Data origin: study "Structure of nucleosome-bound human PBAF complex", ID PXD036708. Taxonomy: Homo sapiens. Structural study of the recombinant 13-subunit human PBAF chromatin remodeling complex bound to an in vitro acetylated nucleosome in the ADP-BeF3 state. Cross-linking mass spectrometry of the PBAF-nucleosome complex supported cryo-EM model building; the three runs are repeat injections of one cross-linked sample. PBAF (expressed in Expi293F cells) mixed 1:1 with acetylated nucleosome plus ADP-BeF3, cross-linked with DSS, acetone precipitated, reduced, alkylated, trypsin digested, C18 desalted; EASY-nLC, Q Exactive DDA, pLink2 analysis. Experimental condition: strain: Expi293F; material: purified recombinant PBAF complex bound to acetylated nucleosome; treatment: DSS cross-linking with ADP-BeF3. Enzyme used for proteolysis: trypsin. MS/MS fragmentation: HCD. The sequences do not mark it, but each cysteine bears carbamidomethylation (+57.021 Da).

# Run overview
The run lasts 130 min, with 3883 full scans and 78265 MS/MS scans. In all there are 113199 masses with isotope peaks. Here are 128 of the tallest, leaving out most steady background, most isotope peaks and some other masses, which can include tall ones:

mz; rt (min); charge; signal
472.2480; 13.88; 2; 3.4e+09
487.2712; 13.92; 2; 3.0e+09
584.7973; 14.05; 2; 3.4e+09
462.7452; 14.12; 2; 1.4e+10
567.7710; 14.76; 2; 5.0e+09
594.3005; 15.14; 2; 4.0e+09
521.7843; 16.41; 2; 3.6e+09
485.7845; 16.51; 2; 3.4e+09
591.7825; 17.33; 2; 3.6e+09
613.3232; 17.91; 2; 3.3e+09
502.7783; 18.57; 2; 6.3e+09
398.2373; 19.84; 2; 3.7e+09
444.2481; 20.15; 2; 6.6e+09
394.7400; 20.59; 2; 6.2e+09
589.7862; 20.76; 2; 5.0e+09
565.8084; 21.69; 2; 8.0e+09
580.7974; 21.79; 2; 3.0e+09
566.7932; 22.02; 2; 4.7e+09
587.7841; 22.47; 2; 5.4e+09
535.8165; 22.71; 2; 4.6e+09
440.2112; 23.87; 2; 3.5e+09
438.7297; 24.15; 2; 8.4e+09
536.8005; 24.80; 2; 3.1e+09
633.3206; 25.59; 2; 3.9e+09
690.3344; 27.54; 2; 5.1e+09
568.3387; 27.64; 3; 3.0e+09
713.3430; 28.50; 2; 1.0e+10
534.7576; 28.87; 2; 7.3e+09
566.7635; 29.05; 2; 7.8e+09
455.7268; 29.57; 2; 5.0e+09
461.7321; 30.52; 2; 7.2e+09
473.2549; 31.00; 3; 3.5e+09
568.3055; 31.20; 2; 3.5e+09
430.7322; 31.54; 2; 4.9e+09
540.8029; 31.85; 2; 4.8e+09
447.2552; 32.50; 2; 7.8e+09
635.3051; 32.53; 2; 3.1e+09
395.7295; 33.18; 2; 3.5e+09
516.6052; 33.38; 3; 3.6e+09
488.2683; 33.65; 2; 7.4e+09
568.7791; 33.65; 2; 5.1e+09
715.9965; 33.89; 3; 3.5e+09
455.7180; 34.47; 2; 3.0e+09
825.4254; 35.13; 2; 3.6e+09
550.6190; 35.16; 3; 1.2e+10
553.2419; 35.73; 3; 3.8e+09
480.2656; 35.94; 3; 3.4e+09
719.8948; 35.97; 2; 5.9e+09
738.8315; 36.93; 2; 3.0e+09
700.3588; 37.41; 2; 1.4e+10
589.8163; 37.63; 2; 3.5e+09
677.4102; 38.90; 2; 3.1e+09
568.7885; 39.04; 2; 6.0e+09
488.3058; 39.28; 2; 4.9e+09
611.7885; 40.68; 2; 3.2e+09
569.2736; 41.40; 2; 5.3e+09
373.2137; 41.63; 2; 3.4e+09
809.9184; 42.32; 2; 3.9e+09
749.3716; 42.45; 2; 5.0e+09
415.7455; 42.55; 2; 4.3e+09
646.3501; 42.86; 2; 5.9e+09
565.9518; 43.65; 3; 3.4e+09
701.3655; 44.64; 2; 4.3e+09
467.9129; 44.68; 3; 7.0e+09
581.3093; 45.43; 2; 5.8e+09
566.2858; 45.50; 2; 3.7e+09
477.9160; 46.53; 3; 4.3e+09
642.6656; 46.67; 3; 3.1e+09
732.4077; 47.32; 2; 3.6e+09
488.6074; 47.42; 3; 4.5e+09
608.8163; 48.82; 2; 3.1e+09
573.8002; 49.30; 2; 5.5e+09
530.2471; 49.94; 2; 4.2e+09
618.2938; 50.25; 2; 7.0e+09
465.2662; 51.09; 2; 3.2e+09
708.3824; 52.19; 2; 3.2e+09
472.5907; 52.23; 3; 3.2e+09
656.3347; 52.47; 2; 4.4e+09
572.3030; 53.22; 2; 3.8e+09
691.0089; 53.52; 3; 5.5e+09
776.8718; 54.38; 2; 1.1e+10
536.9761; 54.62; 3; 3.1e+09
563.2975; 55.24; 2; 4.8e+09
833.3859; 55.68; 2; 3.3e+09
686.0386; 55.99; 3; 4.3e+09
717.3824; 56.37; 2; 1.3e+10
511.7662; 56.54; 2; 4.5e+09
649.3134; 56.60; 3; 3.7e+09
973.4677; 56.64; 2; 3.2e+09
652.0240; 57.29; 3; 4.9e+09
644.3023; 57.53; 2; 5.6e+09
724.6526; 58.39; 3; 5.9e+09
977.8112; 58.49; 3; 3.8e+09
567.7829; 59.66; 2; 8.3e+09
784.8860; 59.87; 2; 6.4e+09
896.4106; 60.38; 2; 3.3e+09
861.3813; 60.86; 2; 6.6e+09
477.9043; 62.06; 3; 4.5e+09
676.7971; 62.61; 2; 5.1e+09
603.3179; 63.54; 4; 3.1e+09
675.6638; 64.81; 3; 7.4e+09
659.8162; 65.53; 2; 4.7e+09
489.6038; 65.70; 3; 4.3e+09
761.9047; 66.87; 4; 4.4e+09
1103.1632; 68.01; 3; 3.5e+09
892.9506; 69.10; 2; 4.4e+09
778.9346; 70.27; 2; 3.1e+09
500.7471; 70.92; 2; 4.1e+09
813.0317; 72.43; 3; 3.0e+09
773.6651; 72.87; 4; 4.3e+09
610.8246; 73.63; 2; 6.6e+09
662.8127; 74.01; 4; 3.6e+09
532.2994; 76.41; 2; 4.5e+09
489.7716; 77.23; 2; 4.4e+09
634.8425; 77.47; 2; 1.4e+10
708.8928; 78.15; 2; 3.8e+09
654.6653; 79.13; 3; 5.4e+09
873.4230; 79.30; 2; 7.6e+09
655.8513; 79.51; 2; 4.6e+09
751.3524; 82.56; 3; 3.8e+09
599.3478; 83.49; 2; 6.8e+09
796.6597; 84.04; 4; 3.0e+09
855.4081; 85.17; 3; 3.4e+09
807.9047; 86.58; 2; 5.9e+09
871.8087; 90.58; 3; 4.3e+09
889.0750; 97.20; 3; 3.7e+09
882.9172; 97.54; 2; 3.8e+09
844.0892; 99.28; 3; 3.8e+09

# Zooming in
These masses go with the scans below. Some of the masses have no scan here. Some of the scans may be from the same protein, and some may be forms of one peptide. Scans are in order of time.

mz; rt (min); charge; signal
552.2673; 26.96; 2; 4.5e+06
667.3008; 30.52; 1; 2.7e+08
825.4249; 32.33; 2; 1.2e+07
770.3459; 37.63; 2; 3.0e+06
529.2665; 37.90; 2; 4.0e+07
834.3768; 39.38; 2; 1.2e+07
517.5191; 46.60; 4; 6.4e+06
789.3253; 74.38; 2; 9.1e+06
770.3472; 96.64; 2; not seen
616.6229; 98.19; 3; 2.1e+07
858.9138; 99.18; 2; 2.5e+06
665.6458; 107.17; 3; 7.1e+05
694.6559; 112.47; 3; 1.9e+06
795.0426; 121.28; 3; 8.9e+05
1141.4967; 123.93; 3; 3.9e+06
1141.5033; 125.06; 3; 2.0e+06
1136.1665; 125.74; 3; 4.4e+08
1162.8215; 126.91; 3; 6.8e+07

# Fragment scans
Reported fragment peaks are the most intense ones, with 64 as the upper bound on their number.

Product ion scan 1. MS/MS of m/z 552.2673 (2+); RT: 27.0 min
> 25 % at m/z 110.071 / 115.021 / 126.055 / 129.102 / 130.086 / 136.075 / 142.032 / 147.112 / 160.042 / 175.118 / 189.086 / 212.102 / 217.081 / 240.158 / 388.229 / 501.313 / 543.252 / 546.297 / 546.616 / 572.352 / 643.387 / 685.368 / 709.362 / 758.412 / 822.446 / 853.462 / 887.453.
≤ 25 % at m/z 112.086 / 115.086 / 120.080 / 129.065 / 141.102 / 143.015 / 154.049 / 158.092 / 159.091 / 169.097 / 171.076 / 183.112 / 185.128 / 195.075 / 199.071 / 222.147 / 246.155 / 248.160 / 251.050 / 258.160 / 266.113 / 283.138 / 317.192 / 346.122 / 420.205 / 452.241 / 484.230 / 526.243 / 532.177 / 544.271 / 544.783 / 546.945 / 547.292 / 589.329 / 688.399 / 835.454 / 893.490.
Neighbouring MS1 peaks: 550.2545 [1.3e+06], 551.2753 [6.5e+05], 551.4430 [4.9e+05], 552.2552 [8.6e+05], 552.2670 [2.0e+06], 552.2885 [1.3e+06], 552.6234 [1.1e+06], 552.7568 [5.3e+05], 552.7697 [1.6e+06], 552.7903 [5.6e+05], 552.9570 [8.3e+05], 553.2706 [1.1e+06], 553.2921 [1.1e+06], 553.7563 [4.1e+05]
Peak assignments: 175.118: y1, 246.155: y2, 317.192: y3, 388.229: y4, 501.313: y5, 572.352: y6, 643.387: y7, 758.412: y8, 887.453: y9, 217.081: b2, 346.122: b3, 158.092: y1-NH3, 199.071: b2-H2O, 189.086: a2, 112.086: Imm-R-NH3
Top hit: SEEDAALAAAR
How sure: 99%
Source protein: Protein polybromo-1 (PBRM1, Q86U86)

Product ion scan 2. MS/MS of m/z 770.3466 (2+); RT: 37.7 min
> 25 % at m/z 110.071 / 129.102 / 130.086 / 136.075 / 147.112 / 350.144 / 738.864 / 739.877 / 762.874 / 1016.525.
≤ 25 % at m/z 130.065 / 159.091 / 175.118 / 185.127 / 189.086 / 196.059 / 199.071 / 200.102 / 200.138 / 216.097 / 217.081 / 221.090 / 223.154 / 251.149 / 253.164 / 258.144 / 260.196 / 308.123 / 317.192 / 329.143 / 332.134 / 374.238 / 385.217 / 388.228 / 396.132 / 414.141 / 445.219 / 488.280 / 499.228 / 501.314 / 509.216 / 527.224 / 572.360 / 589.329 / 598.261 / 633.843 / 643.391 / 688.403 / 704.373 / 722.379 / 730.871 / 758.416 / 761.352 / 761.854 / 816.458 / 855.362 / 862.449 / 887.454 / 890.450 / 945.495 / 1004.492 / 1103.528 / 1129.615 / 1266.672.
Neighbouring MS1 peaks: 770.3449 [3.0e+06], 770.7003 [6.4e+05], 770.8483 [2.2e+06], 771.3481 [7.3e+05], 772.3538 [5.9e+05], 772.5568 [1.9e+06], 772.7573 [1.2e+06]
Compared with scan 1, the neutral mass is about 436.16 Da heavier. Shared peaks include that scan's y1, y3, y4, y5, y7, y8 and y9.
Peak assignments: 175.118: y1, 317.192: y3, 388.228: y4, 501.314: y5, 643.391: y7, 758.416: y8, 887.454: y9, 1103.528: y11, 221.090: b2, 308.123: b3, 136.075: Imm-Y
Top hit: YGSESEEDAALAAAR
How sure: 99%
Source protein: Protein polybromo-1 (PBRM1, Q86U86)

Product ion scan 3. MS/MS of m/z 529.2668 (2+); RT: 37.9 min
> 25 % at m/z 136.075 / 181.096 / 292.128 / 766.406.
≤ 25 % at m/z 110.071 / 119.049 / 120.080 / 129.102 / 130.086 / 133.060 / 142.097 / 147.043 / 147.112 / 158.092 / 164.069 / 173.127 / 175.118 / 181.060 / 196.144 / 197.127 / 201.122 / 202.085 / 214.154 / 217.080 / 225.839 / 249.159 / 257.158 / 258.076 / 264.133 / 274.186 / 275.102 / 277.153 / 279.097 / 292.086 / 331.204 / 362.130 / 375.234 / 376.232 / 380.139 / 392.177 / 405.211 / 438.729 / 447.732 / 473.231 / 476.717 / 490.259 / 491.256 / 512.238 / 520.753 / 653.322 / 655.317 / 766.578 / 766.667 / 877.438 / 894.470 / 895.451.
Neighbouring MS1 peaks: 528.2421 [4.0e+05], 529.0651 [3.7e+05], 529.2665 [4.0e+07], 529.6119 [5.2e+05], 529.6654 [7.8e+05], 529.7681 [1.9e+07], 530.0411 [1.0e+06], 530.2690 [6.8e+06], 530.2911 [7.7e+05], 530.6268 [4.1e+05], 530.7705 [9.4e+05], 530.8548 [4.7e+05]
Peak assignments: 175.118: y1, 274.186: y2, 375.234: y3, 490.259: y4, 653.322: y5, 766.406: y6, 894.470: y7, 447.732: y7²⁺, 292.128: b2, 405.211: b3, 158.092: y1-NH3, 257.158: y2-NH3, 473.231: y4-NH3, 877.438: y7-NH3, 438.729: y7-H2O²⁺, 275.102: b2-NH3, 264.133: a2, 520.753: precursor-NH3²⁺, 173.127: internal TV-CO, 201.122: internal TV, 217.080: internal DT, 249.159: internal LY-CO, 277.153: internal LY, 279.097: internal YD, 392.177: internal LYD, 136.075: Imm-Y
Top hit: YQLYDTVR
How sure: 99%
Source protein: Protein polybromo-1 (PBRM1, Q86U86)

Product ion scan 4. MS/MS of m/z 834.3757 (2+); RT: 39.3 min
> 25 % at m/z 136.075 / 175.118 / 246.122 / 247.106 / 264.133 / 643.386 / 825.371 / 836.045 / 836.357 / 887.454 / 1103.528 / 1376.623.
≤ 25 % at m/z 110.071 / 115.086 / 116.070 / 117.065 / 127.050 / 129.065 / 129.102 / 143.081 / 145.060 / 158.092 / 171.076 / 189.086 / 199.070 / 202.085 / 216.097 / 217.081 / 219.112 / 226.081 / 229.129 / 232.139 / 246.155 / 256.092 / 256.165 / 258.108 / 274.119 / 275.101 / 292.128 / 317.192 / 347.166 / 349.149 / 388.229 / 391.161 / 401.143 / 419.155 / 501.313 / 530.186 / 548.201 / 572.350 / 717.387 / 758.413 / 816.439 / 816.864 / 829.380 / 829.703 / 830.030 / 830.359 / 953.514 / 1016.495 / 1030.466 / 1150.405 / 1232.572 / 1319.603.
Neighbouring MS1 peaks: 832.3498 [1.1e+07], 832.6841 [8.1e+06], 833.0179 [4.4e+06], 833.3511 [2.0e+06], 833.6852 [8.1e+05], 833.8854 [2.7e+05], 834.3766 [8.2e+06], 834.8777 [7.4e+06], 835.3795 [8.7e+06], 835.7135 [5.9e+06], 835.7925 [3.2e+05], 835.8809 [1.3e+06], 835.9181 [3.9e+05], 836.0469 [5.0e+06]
Against scan 2, this peptide measures about 128.06 Da heavier. The peaks in common include that scan's y1, y3, y4, y5, y7, y8, y9 and y11. Shifted by that mass: scan 2's b2 to 349.149 (b3 here).
Peak assignments: 175.118: y1, 246.155: y2, 317.192: y3, 388.229: y4, 501.313: y5, 572.350: y6, 643.386: y7, 758.413: y8, 887.454: y9, 1016.495: y10, 1103.528: y11, 1232.572: y12, 1319.603: y13, 1376.623: y14, 292.128: b2, 349.149: b3, 158.092: y1-NH3, 229.129: y2-NH3, 274.119: b2-H2O, 275.101: b2-NH3, 419.155: b4-NH3, 548.201: b5-NH3, 1150.405: b11-NH3, 264.133: a2, 825.371: precursor-H2O²⁺, 115.086: internal AA-CO, 117.065: internal GS-CO, 127.050: internal GS-H2O, 143.081: internal AA, 145.060: internal GS, 189.086: internal SE-CO, 199.070: internal SE-H2O, 217.081: internal SE, 256.165: internal AAL, 258.108: internal DAA, 136.075: Imm-Y
Top hit: QYGSESEEDAALAAAR
How sure: 99%
Source protein: Protein polybromo-1 (PBRM1, Q86U86)

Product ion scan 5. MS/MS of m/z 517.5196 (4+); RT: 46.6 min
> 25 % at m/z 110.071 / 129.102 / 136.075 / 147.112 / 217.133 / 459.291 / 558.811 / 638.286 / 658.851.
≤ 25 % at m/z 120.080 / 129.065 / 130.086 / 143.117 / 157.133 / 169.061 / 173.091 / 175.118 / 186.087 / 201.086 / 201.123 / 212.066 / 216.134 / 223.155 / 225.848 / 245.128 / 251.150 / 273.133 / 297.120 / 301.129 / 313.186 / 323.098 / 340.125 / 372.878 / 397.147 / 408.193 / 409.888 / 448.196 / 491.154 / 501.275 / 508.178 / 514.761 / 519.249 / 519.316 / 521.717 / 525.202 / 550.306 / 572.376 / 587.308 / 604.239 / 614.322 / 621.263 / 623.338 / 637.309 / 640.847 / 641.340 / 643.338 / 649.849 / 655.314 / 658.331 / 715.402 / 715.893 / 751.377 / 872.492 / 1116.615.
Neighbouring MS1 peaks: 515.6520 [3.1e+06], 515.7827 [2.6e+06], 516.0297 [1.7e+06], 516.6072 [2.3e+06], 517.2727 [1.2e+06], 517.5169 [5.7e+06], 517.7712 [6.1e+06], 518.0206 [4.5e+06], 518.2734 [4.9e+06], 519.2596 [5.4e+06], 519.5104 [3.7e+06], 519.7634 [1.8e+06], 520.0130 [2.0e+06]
Peak assignments: 147.112: y1, 459.291: y4, 572.376: y5, 872.492: y7, 1116.615: y9, 558.811: y9²⁺, 372.878: y9³⁺, 623.338: y10²⁺, 658.851: y11²⁺, 715.402: y12²⁺, 212.066: b2, 340.125: b3, 397.147: b4, 525.202: b5, 638.286: b6, 751.377: b7, 129.102: y1-H2O, 130.086: y1-NH3, 501.275: y8-H2O²⁺, 550.306: y9-NH3²⁺, 614.322: y10-H2O²⁺, 649.849: y11-H2O²⁺, 323.098: b3-NH3, 508.178: b5-NH3, 621.263: b6-NH3, 173.091: internal AE-CO, 186.087: internal QG, 201.086: internal AE, 216.134: internal SK, 217.133: internal PF-CO, 223.155: internal HL-CO, 245.128: internal PF, 251.150: internal HL, 273.133: internal YH-CO, 301.129: internal YH, 313.186: internal PSK, 408.193: internal PFY, 448.196: internal FYH, 658.331: internal PFYHL, 110.071: Imm-H, 120.080: Imm-F, 136.075: Imm-Y
Top hit: N(-nh3)NQGQLIAEPFYHLPSKK
How sure: 30%
Close rivals: NN(-nh3)QGQLIAEPFYHLPSKK (prob. 30%); NNQ(-nh3)GQLIAEPFYHLPSKK (prob. 10%); something unlisted (prob. 30%)
Source protein: Protein polybromo-1 (PBRM1, Q86U86), if the peptide is right

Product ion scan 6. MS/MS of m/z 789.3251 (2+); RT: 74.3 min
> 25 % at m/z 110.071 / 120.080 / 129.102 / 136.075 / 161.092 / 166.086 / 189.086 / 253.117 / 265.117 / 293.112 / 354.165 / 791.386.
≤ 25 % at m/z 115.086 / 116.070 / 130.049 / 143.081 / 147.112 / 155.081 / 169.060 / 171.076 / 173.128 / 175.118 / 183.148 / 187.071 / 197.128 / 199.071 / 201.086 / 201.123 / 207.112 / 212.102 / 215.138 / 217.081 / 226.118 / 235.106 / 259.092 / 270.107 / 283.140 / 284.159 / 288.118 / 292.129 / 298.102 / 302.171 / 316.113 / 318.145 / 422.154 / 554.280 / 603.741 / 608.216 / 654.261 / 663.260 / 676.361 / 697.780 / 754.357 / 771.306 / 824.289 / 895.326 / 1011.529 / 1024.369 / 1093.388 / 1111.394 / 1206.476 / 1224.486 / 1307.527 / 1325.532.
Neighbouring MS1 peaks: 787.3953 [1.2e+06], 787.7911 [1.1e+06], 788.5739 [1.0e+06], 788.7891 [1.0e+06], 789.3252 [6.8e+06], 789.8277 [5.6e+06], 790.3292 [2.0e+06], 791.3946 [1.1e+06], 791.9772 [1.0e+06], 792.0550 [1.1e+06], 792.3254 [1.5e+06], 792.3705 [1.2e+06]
Peak assignments: 166.086: y1, 253.117: y2, 354.165: y3, 554.280: y5, 754.357: y7, 293.112: b2, 422.154: b3, 608.216: b5, 824.289: b7, 895.326: b8, 1024.369: b9, 1111.394: b10, 1224.486: b11, 1325.532: b12, 235.106: y2-H2O, 1093.388: b10-H2O, 1206.476: b11-H2O, 1307.527: b12-H2O, 265.117: a2, 161.092: internal TS-CO, 169.060: internal EG-H2O, 171.076: internal TS-H2O, 173.128: internal SI-CO, 187.071: internal EG, 189.086: internal TS, 197.128: internal IT-H2O, 199.071: internal ES-H2O, 201.086: internal EA, 201.123: internal SI, 215.138: internal IT, 217.081: internal ES, 259.092: internal EE, 270.107: internal SEA-H2O, 284.159: internal SIT-H2O, 288.118: internal SEA, 298.102: internal EEG-H2O, 302.171: internal SIT, 316.113: internal EEG, 120.080: Imm-F, 136.075: Imm-Y
Top hit: YEEGESEAESITSF
How sure: 99%
Source protein: Protein polybromo-1 (PBRM1, Q86U86)

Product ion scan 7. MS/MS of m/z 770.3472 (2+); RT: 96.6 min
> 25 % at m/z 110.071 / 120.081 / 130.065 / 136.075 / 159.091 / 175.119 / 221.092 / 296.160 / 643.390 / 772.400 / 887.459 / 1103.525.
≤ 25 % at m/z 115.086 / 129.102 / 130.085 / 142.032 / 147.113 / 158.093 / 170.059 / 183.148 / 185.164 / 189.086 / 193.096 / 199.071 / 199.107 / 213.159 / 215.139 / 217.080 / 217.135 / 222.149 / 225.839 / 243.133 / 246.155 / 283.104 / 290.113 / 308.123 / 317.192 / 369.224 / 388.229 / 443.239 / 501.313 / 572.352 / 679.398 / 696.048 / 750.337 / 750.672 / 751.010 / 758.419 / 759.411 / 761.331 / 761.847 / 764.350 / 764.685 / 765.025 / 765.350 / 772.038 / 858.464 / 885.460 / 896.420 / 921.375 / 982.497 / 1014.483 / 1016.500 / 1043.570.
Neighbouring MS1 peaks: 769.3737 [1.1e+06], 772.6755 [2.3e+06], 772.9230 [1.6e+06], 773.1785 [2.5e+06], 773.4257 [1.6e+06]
Same precursor as scan 2, but 59 min later. The peaks in common include that scan's y1, y3, y4, y5, y7, y8, y9 and y11.
Peak assignments: 175.119: y1, 246.155: y2, 317.192: y3, 388.229: y4, 501.313: y5, 572.352: y6, 643.390: y7, 758.419: y8, 887.459: y9, 1016.500: y10, 1103.525: y11, 221.092: b2, 308.123: b3, 158.093: y1-NH3, 290.113: b3-H2O, 193.096: a2, 136.075: Imm-Y
Top hit: YGSESEEDAALAAAR
How sure: 99%
Source protein: Protein polybromo-1 (PBRM1, Q86U86)

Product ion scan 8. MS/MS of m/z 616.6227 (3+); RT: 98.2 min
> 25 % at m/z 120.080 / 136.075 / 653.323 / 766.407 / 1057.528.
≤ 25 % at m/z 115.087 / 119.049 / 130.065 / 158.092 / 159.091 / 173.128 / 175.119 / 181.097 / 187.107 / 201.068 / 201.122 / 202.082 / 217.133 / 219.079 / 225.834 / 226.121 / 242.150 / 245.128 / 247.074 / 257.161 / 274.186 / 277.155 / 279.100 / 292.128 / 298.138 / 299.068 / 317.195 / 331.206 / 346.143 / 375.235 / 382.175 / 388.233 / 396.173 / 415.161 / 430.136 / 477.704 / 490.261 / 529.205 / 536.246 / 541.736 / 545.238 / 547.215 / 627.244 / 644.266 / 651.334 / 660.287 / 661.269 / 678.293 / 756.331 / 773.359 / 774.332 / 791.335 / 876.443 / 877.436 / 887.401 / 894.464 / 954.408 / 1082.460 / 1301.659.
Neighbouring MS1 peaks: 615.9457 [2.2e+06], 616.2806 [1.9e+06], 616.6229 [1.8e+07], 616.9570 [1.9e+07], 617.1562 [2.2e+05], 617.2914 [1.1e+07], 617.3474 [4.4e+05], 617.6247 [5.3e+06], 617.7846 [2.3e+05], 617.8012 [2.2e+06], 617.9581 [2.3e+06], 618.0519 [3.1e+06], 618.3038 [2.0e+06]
Relative to scan 3, the neutral mass is about 790.33 Da heavier. The peaks in common include that scan's y1, y2, y3, y4, y5, y6 and y7. Moved by the same mass: scan 3's b2 to 1082.460 (b9 here).
Peak assignments: 175.119: y1, 274.186: y2, 375.235: y3, 490.261: y4, 653.323: y5, 766.407: y6, 894.464: y7, 1057.528: y8, 1301.659: y10, 651.334: y10²⁺, 247.074: b2, 346.143: b3, 547.215: b5, 644.266: b6, 791.335: b7, 954.408: b8, 1082.460: b9, 158.092: y1-NH3, 257.161: y2-NH3, 877.436: y7-NH3, 415.161: b4-H2O, 529.205: b5-H2O, 627.244: b6-NH3, 219.079: a2, 173.128: internal TV-CO, 187.107: internal VS, 201.122: internal TV, 202.082: internal SN, 217.133: internal PF-CO, 242.150: internal QL, 245.128: internal PF, 277.155: internal LY, 292.128: internal YQ, 536.246: internal PFYQ, 120.080: Imm-F, 136.075: Imm-Y
Top hit: MDVSNPFYQLYDTVR
How sure: 99%
Source protein: Protein polybromo-1 (PBRM1, Q86U86)

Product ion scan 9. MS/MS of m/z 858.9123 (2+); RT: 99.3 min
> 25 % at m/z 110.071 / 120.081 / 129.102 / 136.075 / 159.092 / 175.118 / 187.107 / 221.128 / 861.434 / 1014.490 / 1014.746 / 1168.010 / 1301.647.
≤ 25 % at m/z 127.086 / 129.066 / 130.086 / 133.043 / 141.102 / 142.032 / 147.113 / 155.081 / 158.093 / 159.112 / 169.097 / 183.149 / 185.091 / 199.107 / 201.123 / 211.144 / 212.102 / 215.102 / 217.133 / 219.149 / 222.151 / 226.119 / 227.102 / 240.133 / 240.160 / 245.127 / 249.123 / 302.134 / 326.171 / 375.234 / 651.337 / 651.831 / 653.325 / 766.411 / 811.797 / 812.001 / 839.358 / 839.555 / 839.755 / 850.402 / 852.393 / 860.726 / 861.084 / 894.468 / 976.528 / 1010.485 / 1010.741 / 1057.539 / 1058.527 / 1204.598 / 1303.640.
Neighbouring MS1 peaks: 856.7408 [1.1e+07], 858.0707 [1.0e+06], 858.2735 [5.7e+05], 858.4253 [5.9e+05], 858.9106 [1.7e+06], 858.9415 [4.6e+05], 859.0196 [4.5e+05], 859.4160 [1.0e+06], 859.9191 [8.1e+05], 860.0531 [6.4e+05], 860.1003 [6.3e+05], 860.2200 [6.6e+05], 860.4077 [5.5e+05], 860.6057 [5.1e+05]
Against scan 8, this peptide measures about 131.04 Da lighter. Shared peaks include that scan's y1, y3, y5, y6, y7, y8, y10 and y10²⁺. Moved by the same mass: scan 8's b3 to 215.102 (b2 here).
Peak assignments: 175.118: y1, 375.234: y3, 653.325: y5, 766.411: y6, 894.468: y7, 1057.539: y8, 1204.598: y9, 1301.647: y10, 651.337: y10²⁺, 215.102: b2, 302.134: b3, 158.093: y1-NH3, 187.107: a2, 850.402: precursor-NH3²⁺, 120.081: Imm-F, 136.075: Imm-Y
Top hit: DVSNPFYQLYDTVR
How sure: 99%
Source protein: Protein polybromo-1 (PBRM1, Q86U86)

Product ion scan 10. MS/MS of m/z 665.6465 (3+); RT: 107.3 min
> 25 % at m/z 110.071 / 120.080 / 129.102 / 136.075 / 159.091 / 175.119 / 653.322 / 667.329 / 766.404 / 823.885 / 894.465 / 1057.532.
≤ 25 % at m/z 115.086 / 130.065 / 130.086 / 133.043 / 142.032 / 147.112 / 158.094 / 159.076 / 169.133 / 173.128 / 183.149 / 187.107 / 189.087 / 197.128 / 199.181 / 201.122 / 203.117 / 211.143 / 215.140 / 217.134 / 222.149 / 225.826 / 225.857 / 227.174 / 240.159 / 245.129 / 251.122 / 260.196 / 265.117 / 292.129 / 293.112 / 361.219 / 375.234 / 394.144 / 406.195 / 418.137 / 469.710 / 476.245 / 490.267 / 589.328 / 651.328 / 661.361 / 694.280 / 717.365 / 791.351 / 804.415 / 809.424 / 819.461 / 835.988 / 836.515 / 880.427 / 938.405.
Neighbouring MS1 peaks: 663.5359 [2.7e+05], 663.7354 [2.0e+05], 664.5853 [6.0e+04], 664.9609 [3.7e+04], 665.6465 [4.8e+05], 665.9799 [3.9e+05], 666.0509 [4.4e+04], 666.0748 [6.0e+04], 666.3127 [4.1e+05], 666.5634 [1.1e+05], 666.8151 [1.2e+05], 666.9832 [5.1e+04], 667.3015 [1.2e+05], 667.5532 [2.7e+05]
Compared with scan 8, this peptide measures about 147.07 Da heavier. The peaks in common include that scan's y1, y3, y4, y5, y6, y7, y8 and y10²⁺. Shifted by that mass: that scan's b2 to 394.144 (b3 here), b5 to 694.280 (b6 here), b6 to 791.351 (b7 here), b7 to 938.405 (b8 here).
Peak assignments: 175.119: y1, 375.234: y3, 490.267: y4, 653.322: y5, 766.404: y6, 894.465: y7, 1057.532: y8, 651.328: y10²⁺, 394.144: b3, 694.280: b6, 791.351: b7, 938.405: b8, 158.094: y1-NH3, 251.122: a2, 173.128: internal TV-CO, 187.107: internal VS, 201.122: internal TV, 217.134: internal PF-CO, 245.129: internal PF, 292.129: internal YQ, 120.080: Imm-F, 136.075: Imm-Y
Top hit: FMDVSNPFYQLYDTVR
How sure: 99%
Source protein: Protein polybromo-1 (PBRM1, Q86U86)

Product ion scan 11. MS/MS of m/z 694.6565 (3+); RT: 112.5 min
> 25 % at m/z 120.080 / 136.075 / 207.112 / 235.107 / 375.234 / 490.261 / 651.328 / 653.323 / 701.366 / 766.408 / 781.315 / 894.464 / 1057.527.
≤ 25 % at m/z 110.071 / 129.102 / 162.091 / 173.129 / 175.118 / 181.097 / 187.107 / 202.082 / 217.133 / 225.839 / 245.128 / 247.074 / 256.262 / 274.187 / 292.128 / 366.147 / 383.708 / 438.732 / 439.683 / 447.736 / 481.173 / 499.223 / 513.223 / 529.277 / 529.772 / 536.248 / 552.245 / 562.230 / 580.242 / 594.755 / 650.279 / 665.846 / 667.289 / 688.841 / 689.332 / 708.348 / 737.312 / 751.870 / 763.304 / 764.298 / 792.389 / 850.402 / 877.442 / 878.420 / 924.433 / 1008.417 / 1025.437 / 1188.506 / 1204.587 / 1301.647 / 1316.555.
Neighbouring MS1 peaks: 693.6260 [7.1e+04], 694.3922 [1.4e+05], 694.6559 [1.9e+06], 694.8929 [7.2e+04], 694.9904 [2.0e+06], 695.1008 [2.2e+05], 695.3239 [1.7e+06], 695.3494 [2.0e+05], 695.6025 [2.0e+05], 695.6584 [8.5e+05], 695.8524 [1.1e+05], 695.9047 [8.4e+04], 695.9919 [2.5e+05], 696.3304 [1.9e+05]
Against scan 10, this peptide measures about 87.03 Da heavier. Shared peaks include scan 10's y1, y3, y4, y5, y6, y7, y8 and y10²⁺. Shifted by that mass: scan 10's b3 to 481.173 (b4 here), b6 to 781.315 (b7 here), b8 to 1025.437 (b9 here).
Peak assignments: 175.118: y1, 274.187: y2, 375.234: y3, 490.261: y4, 653.323: y5, 766.408: y6, 383.708: y6²⁺, 894.464: y7, 447.736: y7²⁺, 1057.527: y8, 1204.587: y9, 1301.647: y10, 651.328: y10²⁺, 708.348: y11²⁺, 751.870: y12²⁺, 924.433: y15²⁺, 235.107: b2, 366.147: b3, 481.173: b4, 580.242: b5, 781.315: b7, 1025.437: b9, 1188.506: b10, 1316.555: b11, 877.442: y7-NH3, 438.732: y7-H2O²⁺, 792.389: y13-H2O²⁺, 850.402: y14-NH3²⁺, 562.230: b5-H2O, 763.304: b7-H2O, 1008.417: b9-NH3, 207.112: a2, 552.245: a5, 187.107: internal VS, 202.082: internal SN, 217.133: internal PF-CO, 245.128: internal PF, 247.074: internal MD, 292.128: internal YQ, 536.248: internal PFYQ, 120.080: Imm-F, 136.075: Imm-Y
Top hit: SFMDVSNPFYQLYDTVR
How sure: 99%
Source protein: Protein polybromo-1 (PBRM1, Q86U86)

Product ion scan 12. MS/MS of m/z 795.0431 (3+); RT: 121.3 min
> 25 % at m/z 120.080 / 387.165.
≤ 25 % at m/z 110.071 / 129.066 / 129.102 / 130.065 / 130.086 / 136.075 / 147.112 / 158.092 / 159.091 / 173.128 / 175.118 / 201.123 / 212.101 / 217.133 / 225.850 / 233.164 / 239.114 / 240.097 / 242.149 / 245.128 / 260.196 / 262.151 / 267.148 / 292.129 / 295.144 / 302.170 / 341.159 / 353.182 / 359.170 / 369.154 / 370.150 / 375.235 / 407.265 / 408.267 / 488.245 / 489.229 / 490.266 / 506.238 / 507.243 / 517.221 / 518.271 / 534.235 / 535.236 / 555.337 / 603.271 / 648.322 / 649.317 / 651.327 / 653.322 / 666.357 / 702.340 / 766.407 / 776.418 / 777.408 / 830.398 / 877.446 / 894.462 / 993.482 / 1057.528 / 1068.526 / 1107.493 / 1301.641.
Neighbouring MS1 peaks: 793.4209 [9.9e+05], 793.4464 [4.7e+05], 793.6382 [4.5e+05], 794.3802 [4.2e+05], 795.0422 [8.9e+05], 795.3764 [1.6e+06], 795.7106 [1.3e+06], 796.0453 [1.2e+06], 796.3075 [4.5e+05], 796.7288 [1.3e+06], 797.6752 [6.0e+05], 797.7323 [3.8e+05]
Against scan 11, the neutral mass is about 301.16 Da heavier. Recurring here: scan 11's y1, y3, y5, y6, y7, y8, y10 and y10²⁺.
Peak assignments: 175.118: y1, 375.235: y3, 653.322: y5, 766.407: y6, 894.462: y7, 1057.528: y8, 1301.641: y10, 651.327: y10²⁺, 201.123: b2, 302.170: b3, 158.092: y1-NH3, 877.446: y7-NH3, 173.128: a2, 212.101: internal NP, 217.133: internal PF-CO, 242.149: internal QL, 245.128: internal PF, 292.129: internal YQ, 359.170: internal NPF, 120.080: Imm-F, 136.075: Imm-Y
Top hit: SITSFMDVSNPFYQLYDTVR
How sure: 99%
Source protein: Protein polybromo-1 (PBRM1, Q86U86)

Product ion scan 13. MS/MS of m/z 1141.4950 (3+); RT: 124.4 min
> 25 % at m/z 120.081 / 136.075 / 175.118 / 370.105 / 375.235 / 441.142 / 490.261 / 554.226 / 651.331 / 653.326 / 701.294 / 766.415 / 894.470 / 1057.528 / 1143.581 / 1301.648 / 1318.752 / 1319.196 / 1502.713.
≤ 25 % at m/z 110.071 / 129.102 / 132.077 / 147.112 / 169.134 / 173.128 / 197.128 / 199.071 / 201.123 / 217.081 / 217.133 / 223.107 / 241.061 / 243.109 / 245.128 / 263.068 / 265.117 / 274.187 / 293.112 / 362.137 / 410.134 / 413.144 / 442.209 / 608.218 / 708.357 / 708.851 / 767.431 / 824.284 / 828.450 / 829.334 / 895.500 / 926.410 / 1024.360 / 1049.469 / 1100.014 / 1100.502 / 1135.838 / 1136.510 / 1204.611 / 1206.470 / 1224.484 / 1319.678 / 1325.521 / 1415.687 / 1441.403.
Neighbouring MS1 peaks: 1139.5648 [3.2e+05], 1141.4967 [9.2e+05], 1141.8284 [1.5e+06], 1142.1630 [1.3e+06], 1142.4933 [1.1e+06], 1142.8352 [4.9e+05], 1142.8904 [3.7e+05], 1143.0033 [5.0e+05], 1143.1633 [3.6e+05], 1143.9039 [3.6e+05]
Against scan 12, this peptide measures about 1039.36 Da heavier. Shared peaks include that scan's y1, y3, y5, y6, y7, y8, y10 and y10²⁺.
Peak assignments: 175.118: y1, 274.187: y2, 375.235: y3, 490.261: y4, 653.326: y5, 766.415: y6, 894.470: y7, 1057.528: y8, 1204.611: y9, 1301.648: y10, 651.331: y10²⁺, 1415.687: y11, 708.357: y11²⁺, 1502.713: y12, 1049.469: y17²⁺, 1100.014: y18²⁺, 293.112: b2, 608.218: b5, 824.284: b7, 1024.360: b9, 1224.484: b11, 1325.521: b12, 1206.470: b11-H2O, 265.117: a2, 1135.838: precursor-NH3³⁺, 173.128: internal SI-CO, 199.071: internal ES-H2O, 201.123: internal SI, 217.081: internal ES, 217.133: internal PF-CO, 245.128: internal PF, 263.068: internal M(ox)D, 362.137: internal M(ox)DV, 410.134: internal FM(ox)D, 120.081: Imm-F, 136.075: Imm-Y
Top hit: YEEGESEAESITSFM(ox)DVSNPFYQLYDTVR
How sure: 99%
Source protein: Protein polybromo-1 (PBRM1, Q86U86)

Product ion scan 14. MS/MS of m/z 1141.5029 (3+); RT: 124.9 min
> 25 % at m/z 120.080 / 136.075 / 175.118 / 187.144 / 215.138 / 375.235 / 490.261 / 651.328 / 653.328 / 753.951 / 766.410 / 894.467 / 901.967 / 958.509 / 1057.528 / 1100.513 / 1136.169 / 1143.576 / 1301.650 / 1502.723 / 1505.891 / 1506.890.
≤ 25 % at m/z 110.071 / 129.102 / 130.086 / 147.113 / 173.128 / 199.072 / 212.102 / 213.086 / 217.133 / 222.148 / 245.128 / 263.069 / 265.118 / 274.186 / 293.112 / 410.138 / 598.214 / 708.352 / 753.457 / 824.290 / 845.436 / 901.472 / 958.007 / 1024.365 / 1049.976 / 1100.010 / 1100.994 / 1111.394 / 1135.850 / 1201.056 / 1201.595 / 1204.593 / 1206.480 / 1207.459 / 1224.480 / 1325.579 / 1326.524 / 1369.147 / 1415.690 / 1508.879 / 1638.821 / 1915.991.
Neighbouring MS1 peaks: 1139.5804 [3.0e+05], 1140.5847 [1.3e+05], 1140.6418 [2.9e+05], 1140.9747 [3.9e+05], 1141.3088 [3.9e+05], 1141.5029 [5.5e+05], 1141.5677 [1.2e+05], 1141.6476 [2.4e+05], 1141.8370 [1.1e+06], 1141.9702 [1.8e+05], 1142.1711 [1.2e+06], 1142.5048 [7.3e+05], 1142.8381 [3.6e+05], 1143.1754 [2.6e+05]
The same precursor as scan 13. The peaks in common include that scan's y8, y9, y10, y10²⁺, y11, y11²⁺, y12 and y18²⁺.
Peak assignments: 175.118: y1, 274.186: y2, 375.235: y3, 490.261: y4, 653.328: y5, 766.410: y6, 894.467: y7, 1057.528: y8, 1204.593: y9, 1301.650: y10, 651.328: y10²⁺, 1415.690: y11, 708.352: y11²⁺, 1502.723: y12, 1100.010: y18²⁺, 293.112: b2, 824.290: b7, 1024.365: b9, 1111.394: b10, 1224.480: b11, 1206.480: b11-H2O, 265.118: a2, 187.144: internal IT-CO, 212.102: internal NP, 215.138: internal IT, 217.133: internal PF-CO, 245.128: internal PF, 263.069: internal M(ox)D, 410.138: internal FM(ox)D, 120.080: Imm-F, 136.075: Imm-Y, 1100.513: y18²⁺ M+1
Top hit: YEEGESEAESITSFM(ox)DVSNPFYQLYDTVR
How sure: 90%
Source protein: Protein polybromo-1 (PBRM1, Q86U86)

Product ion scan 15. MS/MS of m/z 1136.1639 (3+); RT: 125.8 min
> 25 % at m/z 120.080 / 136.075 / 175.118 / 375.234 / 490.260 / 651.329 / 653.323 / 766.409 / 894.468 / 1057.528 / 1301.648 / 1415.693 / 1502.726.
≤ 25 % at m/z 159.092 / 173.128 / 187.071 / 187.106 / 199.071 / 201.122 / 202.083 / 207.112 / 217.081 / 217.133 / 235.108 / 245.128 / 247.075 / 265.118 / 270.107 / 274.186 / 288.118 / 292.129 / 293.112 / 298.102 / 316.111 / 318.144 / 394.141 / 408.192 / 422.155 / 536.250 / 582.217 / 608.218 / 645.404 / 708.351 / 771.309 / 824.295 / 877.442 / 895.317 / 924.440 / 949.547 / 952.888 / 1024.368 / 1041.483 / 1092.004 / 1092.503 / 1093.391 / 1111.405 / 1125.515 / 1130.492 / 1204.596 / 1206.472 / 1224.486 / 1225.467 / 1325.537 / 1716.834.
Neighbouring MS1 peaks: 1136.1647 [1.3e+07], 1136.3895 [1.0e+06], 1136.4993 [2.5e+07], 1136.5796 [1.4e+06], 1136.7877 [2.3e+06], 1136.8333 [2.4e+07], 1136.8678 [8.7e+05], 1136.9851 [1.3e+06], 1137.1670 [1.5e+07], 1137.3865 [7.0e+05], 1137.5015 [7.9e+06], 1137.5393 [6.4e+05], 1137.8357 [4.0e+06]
Against scan 13, the neutral mass is about 15.99 Da lighter. The peaks in common include that scan's y7, y8, y9, y10, y10²⁺, y11, y11²⁺ and y12. Moved by the same mass, divided by the ion's charge: scan 13's y17²⁺ to 1041.483, y18²⁺ to 1092.004.
Peak assignments: 175.118: y1, 274.186: y2, 375.234: y3, 490.260: y4, 653.323: y5, 766.409: y6, 894.468: y7, 1057.528: y8, 1204.596: y9, 1301.648: y10, 651.329: y10²⁺, 1415.693: y11, 708.351: y11²⁺, 1502.726: y12, 1716.834: y14, 924.440: y15²⁺, 1041.483: y17²⁺, 1092.004: y18²⁺, 293.112: b2, 422.155: b3, 608.218: b5, 824.295: b7, 1024.368: b9, 1111.405: b10, 1224.486: b11, 1325.537: b12, 877.442: y7-NH3, 1093.391: b10-H2O, 1206.472: b11-H2O, 265.118: a2, 1130.492: precursor-NH3³⁺, 173.128: internal SI-CO, 187.071: internal EG, 187.106: internal VS, 199.071: internal ES-H2O, 201.122: internal SI, 202.083: internal SN, 207.112: internal SF-CO, 217.081: internal ES, 217.133: internal PF-CO, 235.108: internal SF, 245.128: internal PF, 247.075: internal MD, 270.107: internal SEA-H2O, 288.118: internal SEA, 292.129: internal YQ, 298.102: internal EEG-H2O, 316.111: internal EEG, 394.141: internal FMD, 408.192: internal PFY, 536.250: internal PFYQ, 120.080: Imm-F, 136.075: Imm-Y, 1092.503: y18²⁺ M+1
Top hit: YEEGESEAESITSFMDVSNPFYQLYDTVR
How sure: 99%
Source protein: Protein polybromo-1 (PBRM1, Q86U86)

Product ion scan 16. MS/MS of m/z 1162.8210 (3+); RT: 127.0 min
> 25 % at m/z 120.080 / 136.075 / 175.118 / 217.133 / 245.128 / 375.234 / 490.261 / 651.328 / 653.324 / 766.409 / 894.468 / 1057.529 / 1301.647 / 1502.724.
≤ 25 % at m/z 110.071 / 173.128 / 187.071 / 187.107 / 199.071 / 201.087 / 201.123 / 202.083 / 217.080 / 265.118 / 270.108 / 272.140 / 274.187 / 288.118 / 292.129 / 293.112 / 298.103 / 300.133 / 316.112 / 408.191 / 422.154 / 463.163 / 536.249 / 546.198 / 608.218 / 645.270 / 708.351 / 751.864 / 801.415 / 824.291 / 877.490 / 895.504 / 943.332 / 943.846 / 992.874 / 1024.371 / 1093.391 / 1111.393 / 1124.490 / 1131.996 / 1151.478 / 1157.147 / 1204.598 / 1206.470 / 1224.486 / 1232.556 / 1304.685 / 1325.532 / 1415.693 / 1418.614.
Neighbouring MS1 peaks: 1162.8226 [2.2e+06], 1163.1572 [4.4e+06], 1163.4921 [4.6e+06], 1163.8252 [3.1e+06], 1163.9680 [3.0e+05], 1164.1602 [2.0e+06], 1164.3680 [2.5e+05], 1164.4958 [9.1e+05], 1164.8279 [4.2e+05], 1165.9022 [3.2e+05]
Compared with scan 15, the neutral mass is about 79.97 Da heavier. Recurring here: that scan's y7, y8, y9, y10, y10²⁺, y11, y11²⁺ and y12. Moved by the same mass, divided by the ion's charge: that scan's y18²⁺ to 1131.996.
Peak assignments: 175.118: y1, 274.187: y2, 375.234: y3, 490.261: y4, 653.324: y5, 766.409: y6, 894.468: y7, 1057.529: y8, 1204.598: y9, 1301.647: y10, 651.328: y10²⁺, 1415.693: y11, 708.351: y11²⁺, 1502.724: y12, 751.864: y12²⁺, 1131.996: y18²⁺, 293.112: b2, 422.154: b3, 608.218: b5, 824.291: b7, 1024.371: b9, 1111.393: b10, 1224.486: b11, 1325.532: b12, 1093.391: b10-H2O, 1206.470: b11-H2O, 265.118: a2, 1157.147: precursor-NH3³⁺, 173.128: internal SI-CO, 187.071: internal EG, 187.107: internal VS, 199.071: internal ES-H2O, 201.087: internal EA, 201.123: internal SI, 202.083: internal SN, 217.080: internal ES, 217.133: internal PF-CO, 245.128: internal PF, 270.108: internal SEA-H2O, 288.118: internal SEA, 292.129: internal YQ, 298.103: internal EEG-H2O, 316.112: internal EEG, 408.191: internal PFY, 536.249: internal PFYQ, 120.080: Imm-F, 136.075: Imm-Y
Top hit: YEEGESEAESITS(ph)FMDVSNPFYQLYDTVR
How sure: 85%
Close rivals: something unlisted (prob. 15%)
Source protein: Protein polybromo-1 (PBRM1, Q86U86)

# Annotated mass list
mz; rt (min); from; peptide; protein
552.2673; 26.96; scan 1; SEEDAALAAAR; PBRM1
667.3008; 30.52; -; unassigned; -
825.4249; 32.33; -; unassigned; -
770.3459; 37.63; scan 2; YGSESEEDAALAAAR; PBRM1
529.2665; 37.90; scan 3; YQLYDTVR; PBRM1
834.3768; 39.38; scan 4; QYGSESEEDAALAAAR; PBRM1
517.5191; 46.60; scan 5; N(-nh3)NQGQLIAEPFYHLPSKK (only a guess); PBRM1, if the peptide is right
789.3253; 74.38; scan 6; YEEGESEAESITSF; PBRM1
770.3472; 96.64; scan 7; YGSESEEDAALAAAR; PBRM1
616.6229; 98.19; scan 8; MDVSNPFYQLYDTVR; PBRM1
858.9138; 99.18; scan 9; DVSNPFYQLYDTVR; PBRM1
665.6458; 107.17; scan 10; FMDVSNPFYQLYDTVR; PBRM1
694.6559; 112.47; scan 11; SFMDVSNPFYQLYDTVR; PBRM1
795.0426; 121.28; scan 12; SITSFMDVSNPFYQLYDTVR; PBRM1
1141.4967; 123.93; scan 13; YEEGESEAESITSFM(ox)DVSNPFYQLYDTVR; PBRM1
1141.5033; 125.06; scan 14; YEEGESEAESITSFM(ox)DVSNPFYQLYDTVR; PBRM1
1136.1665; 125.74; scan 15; YEEGESEAESITSFMDVSNPFYQLYDTVR; PBRM1
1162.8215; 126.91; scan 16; YEEGESEAESITS(ph)FMDVSNPFYQLYDTVR; PBRM1

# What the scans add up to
- Scans 1, 2, 3, 4, 6, 7, 8, 9, 10, 11, 12, 13, 14, 15 and 16: 11 peptides of Protein polybromo-1 (PBRM1, Q86U86). These scans cover residues 350-394 of its 1689 residues. Scan 5 may belong here too.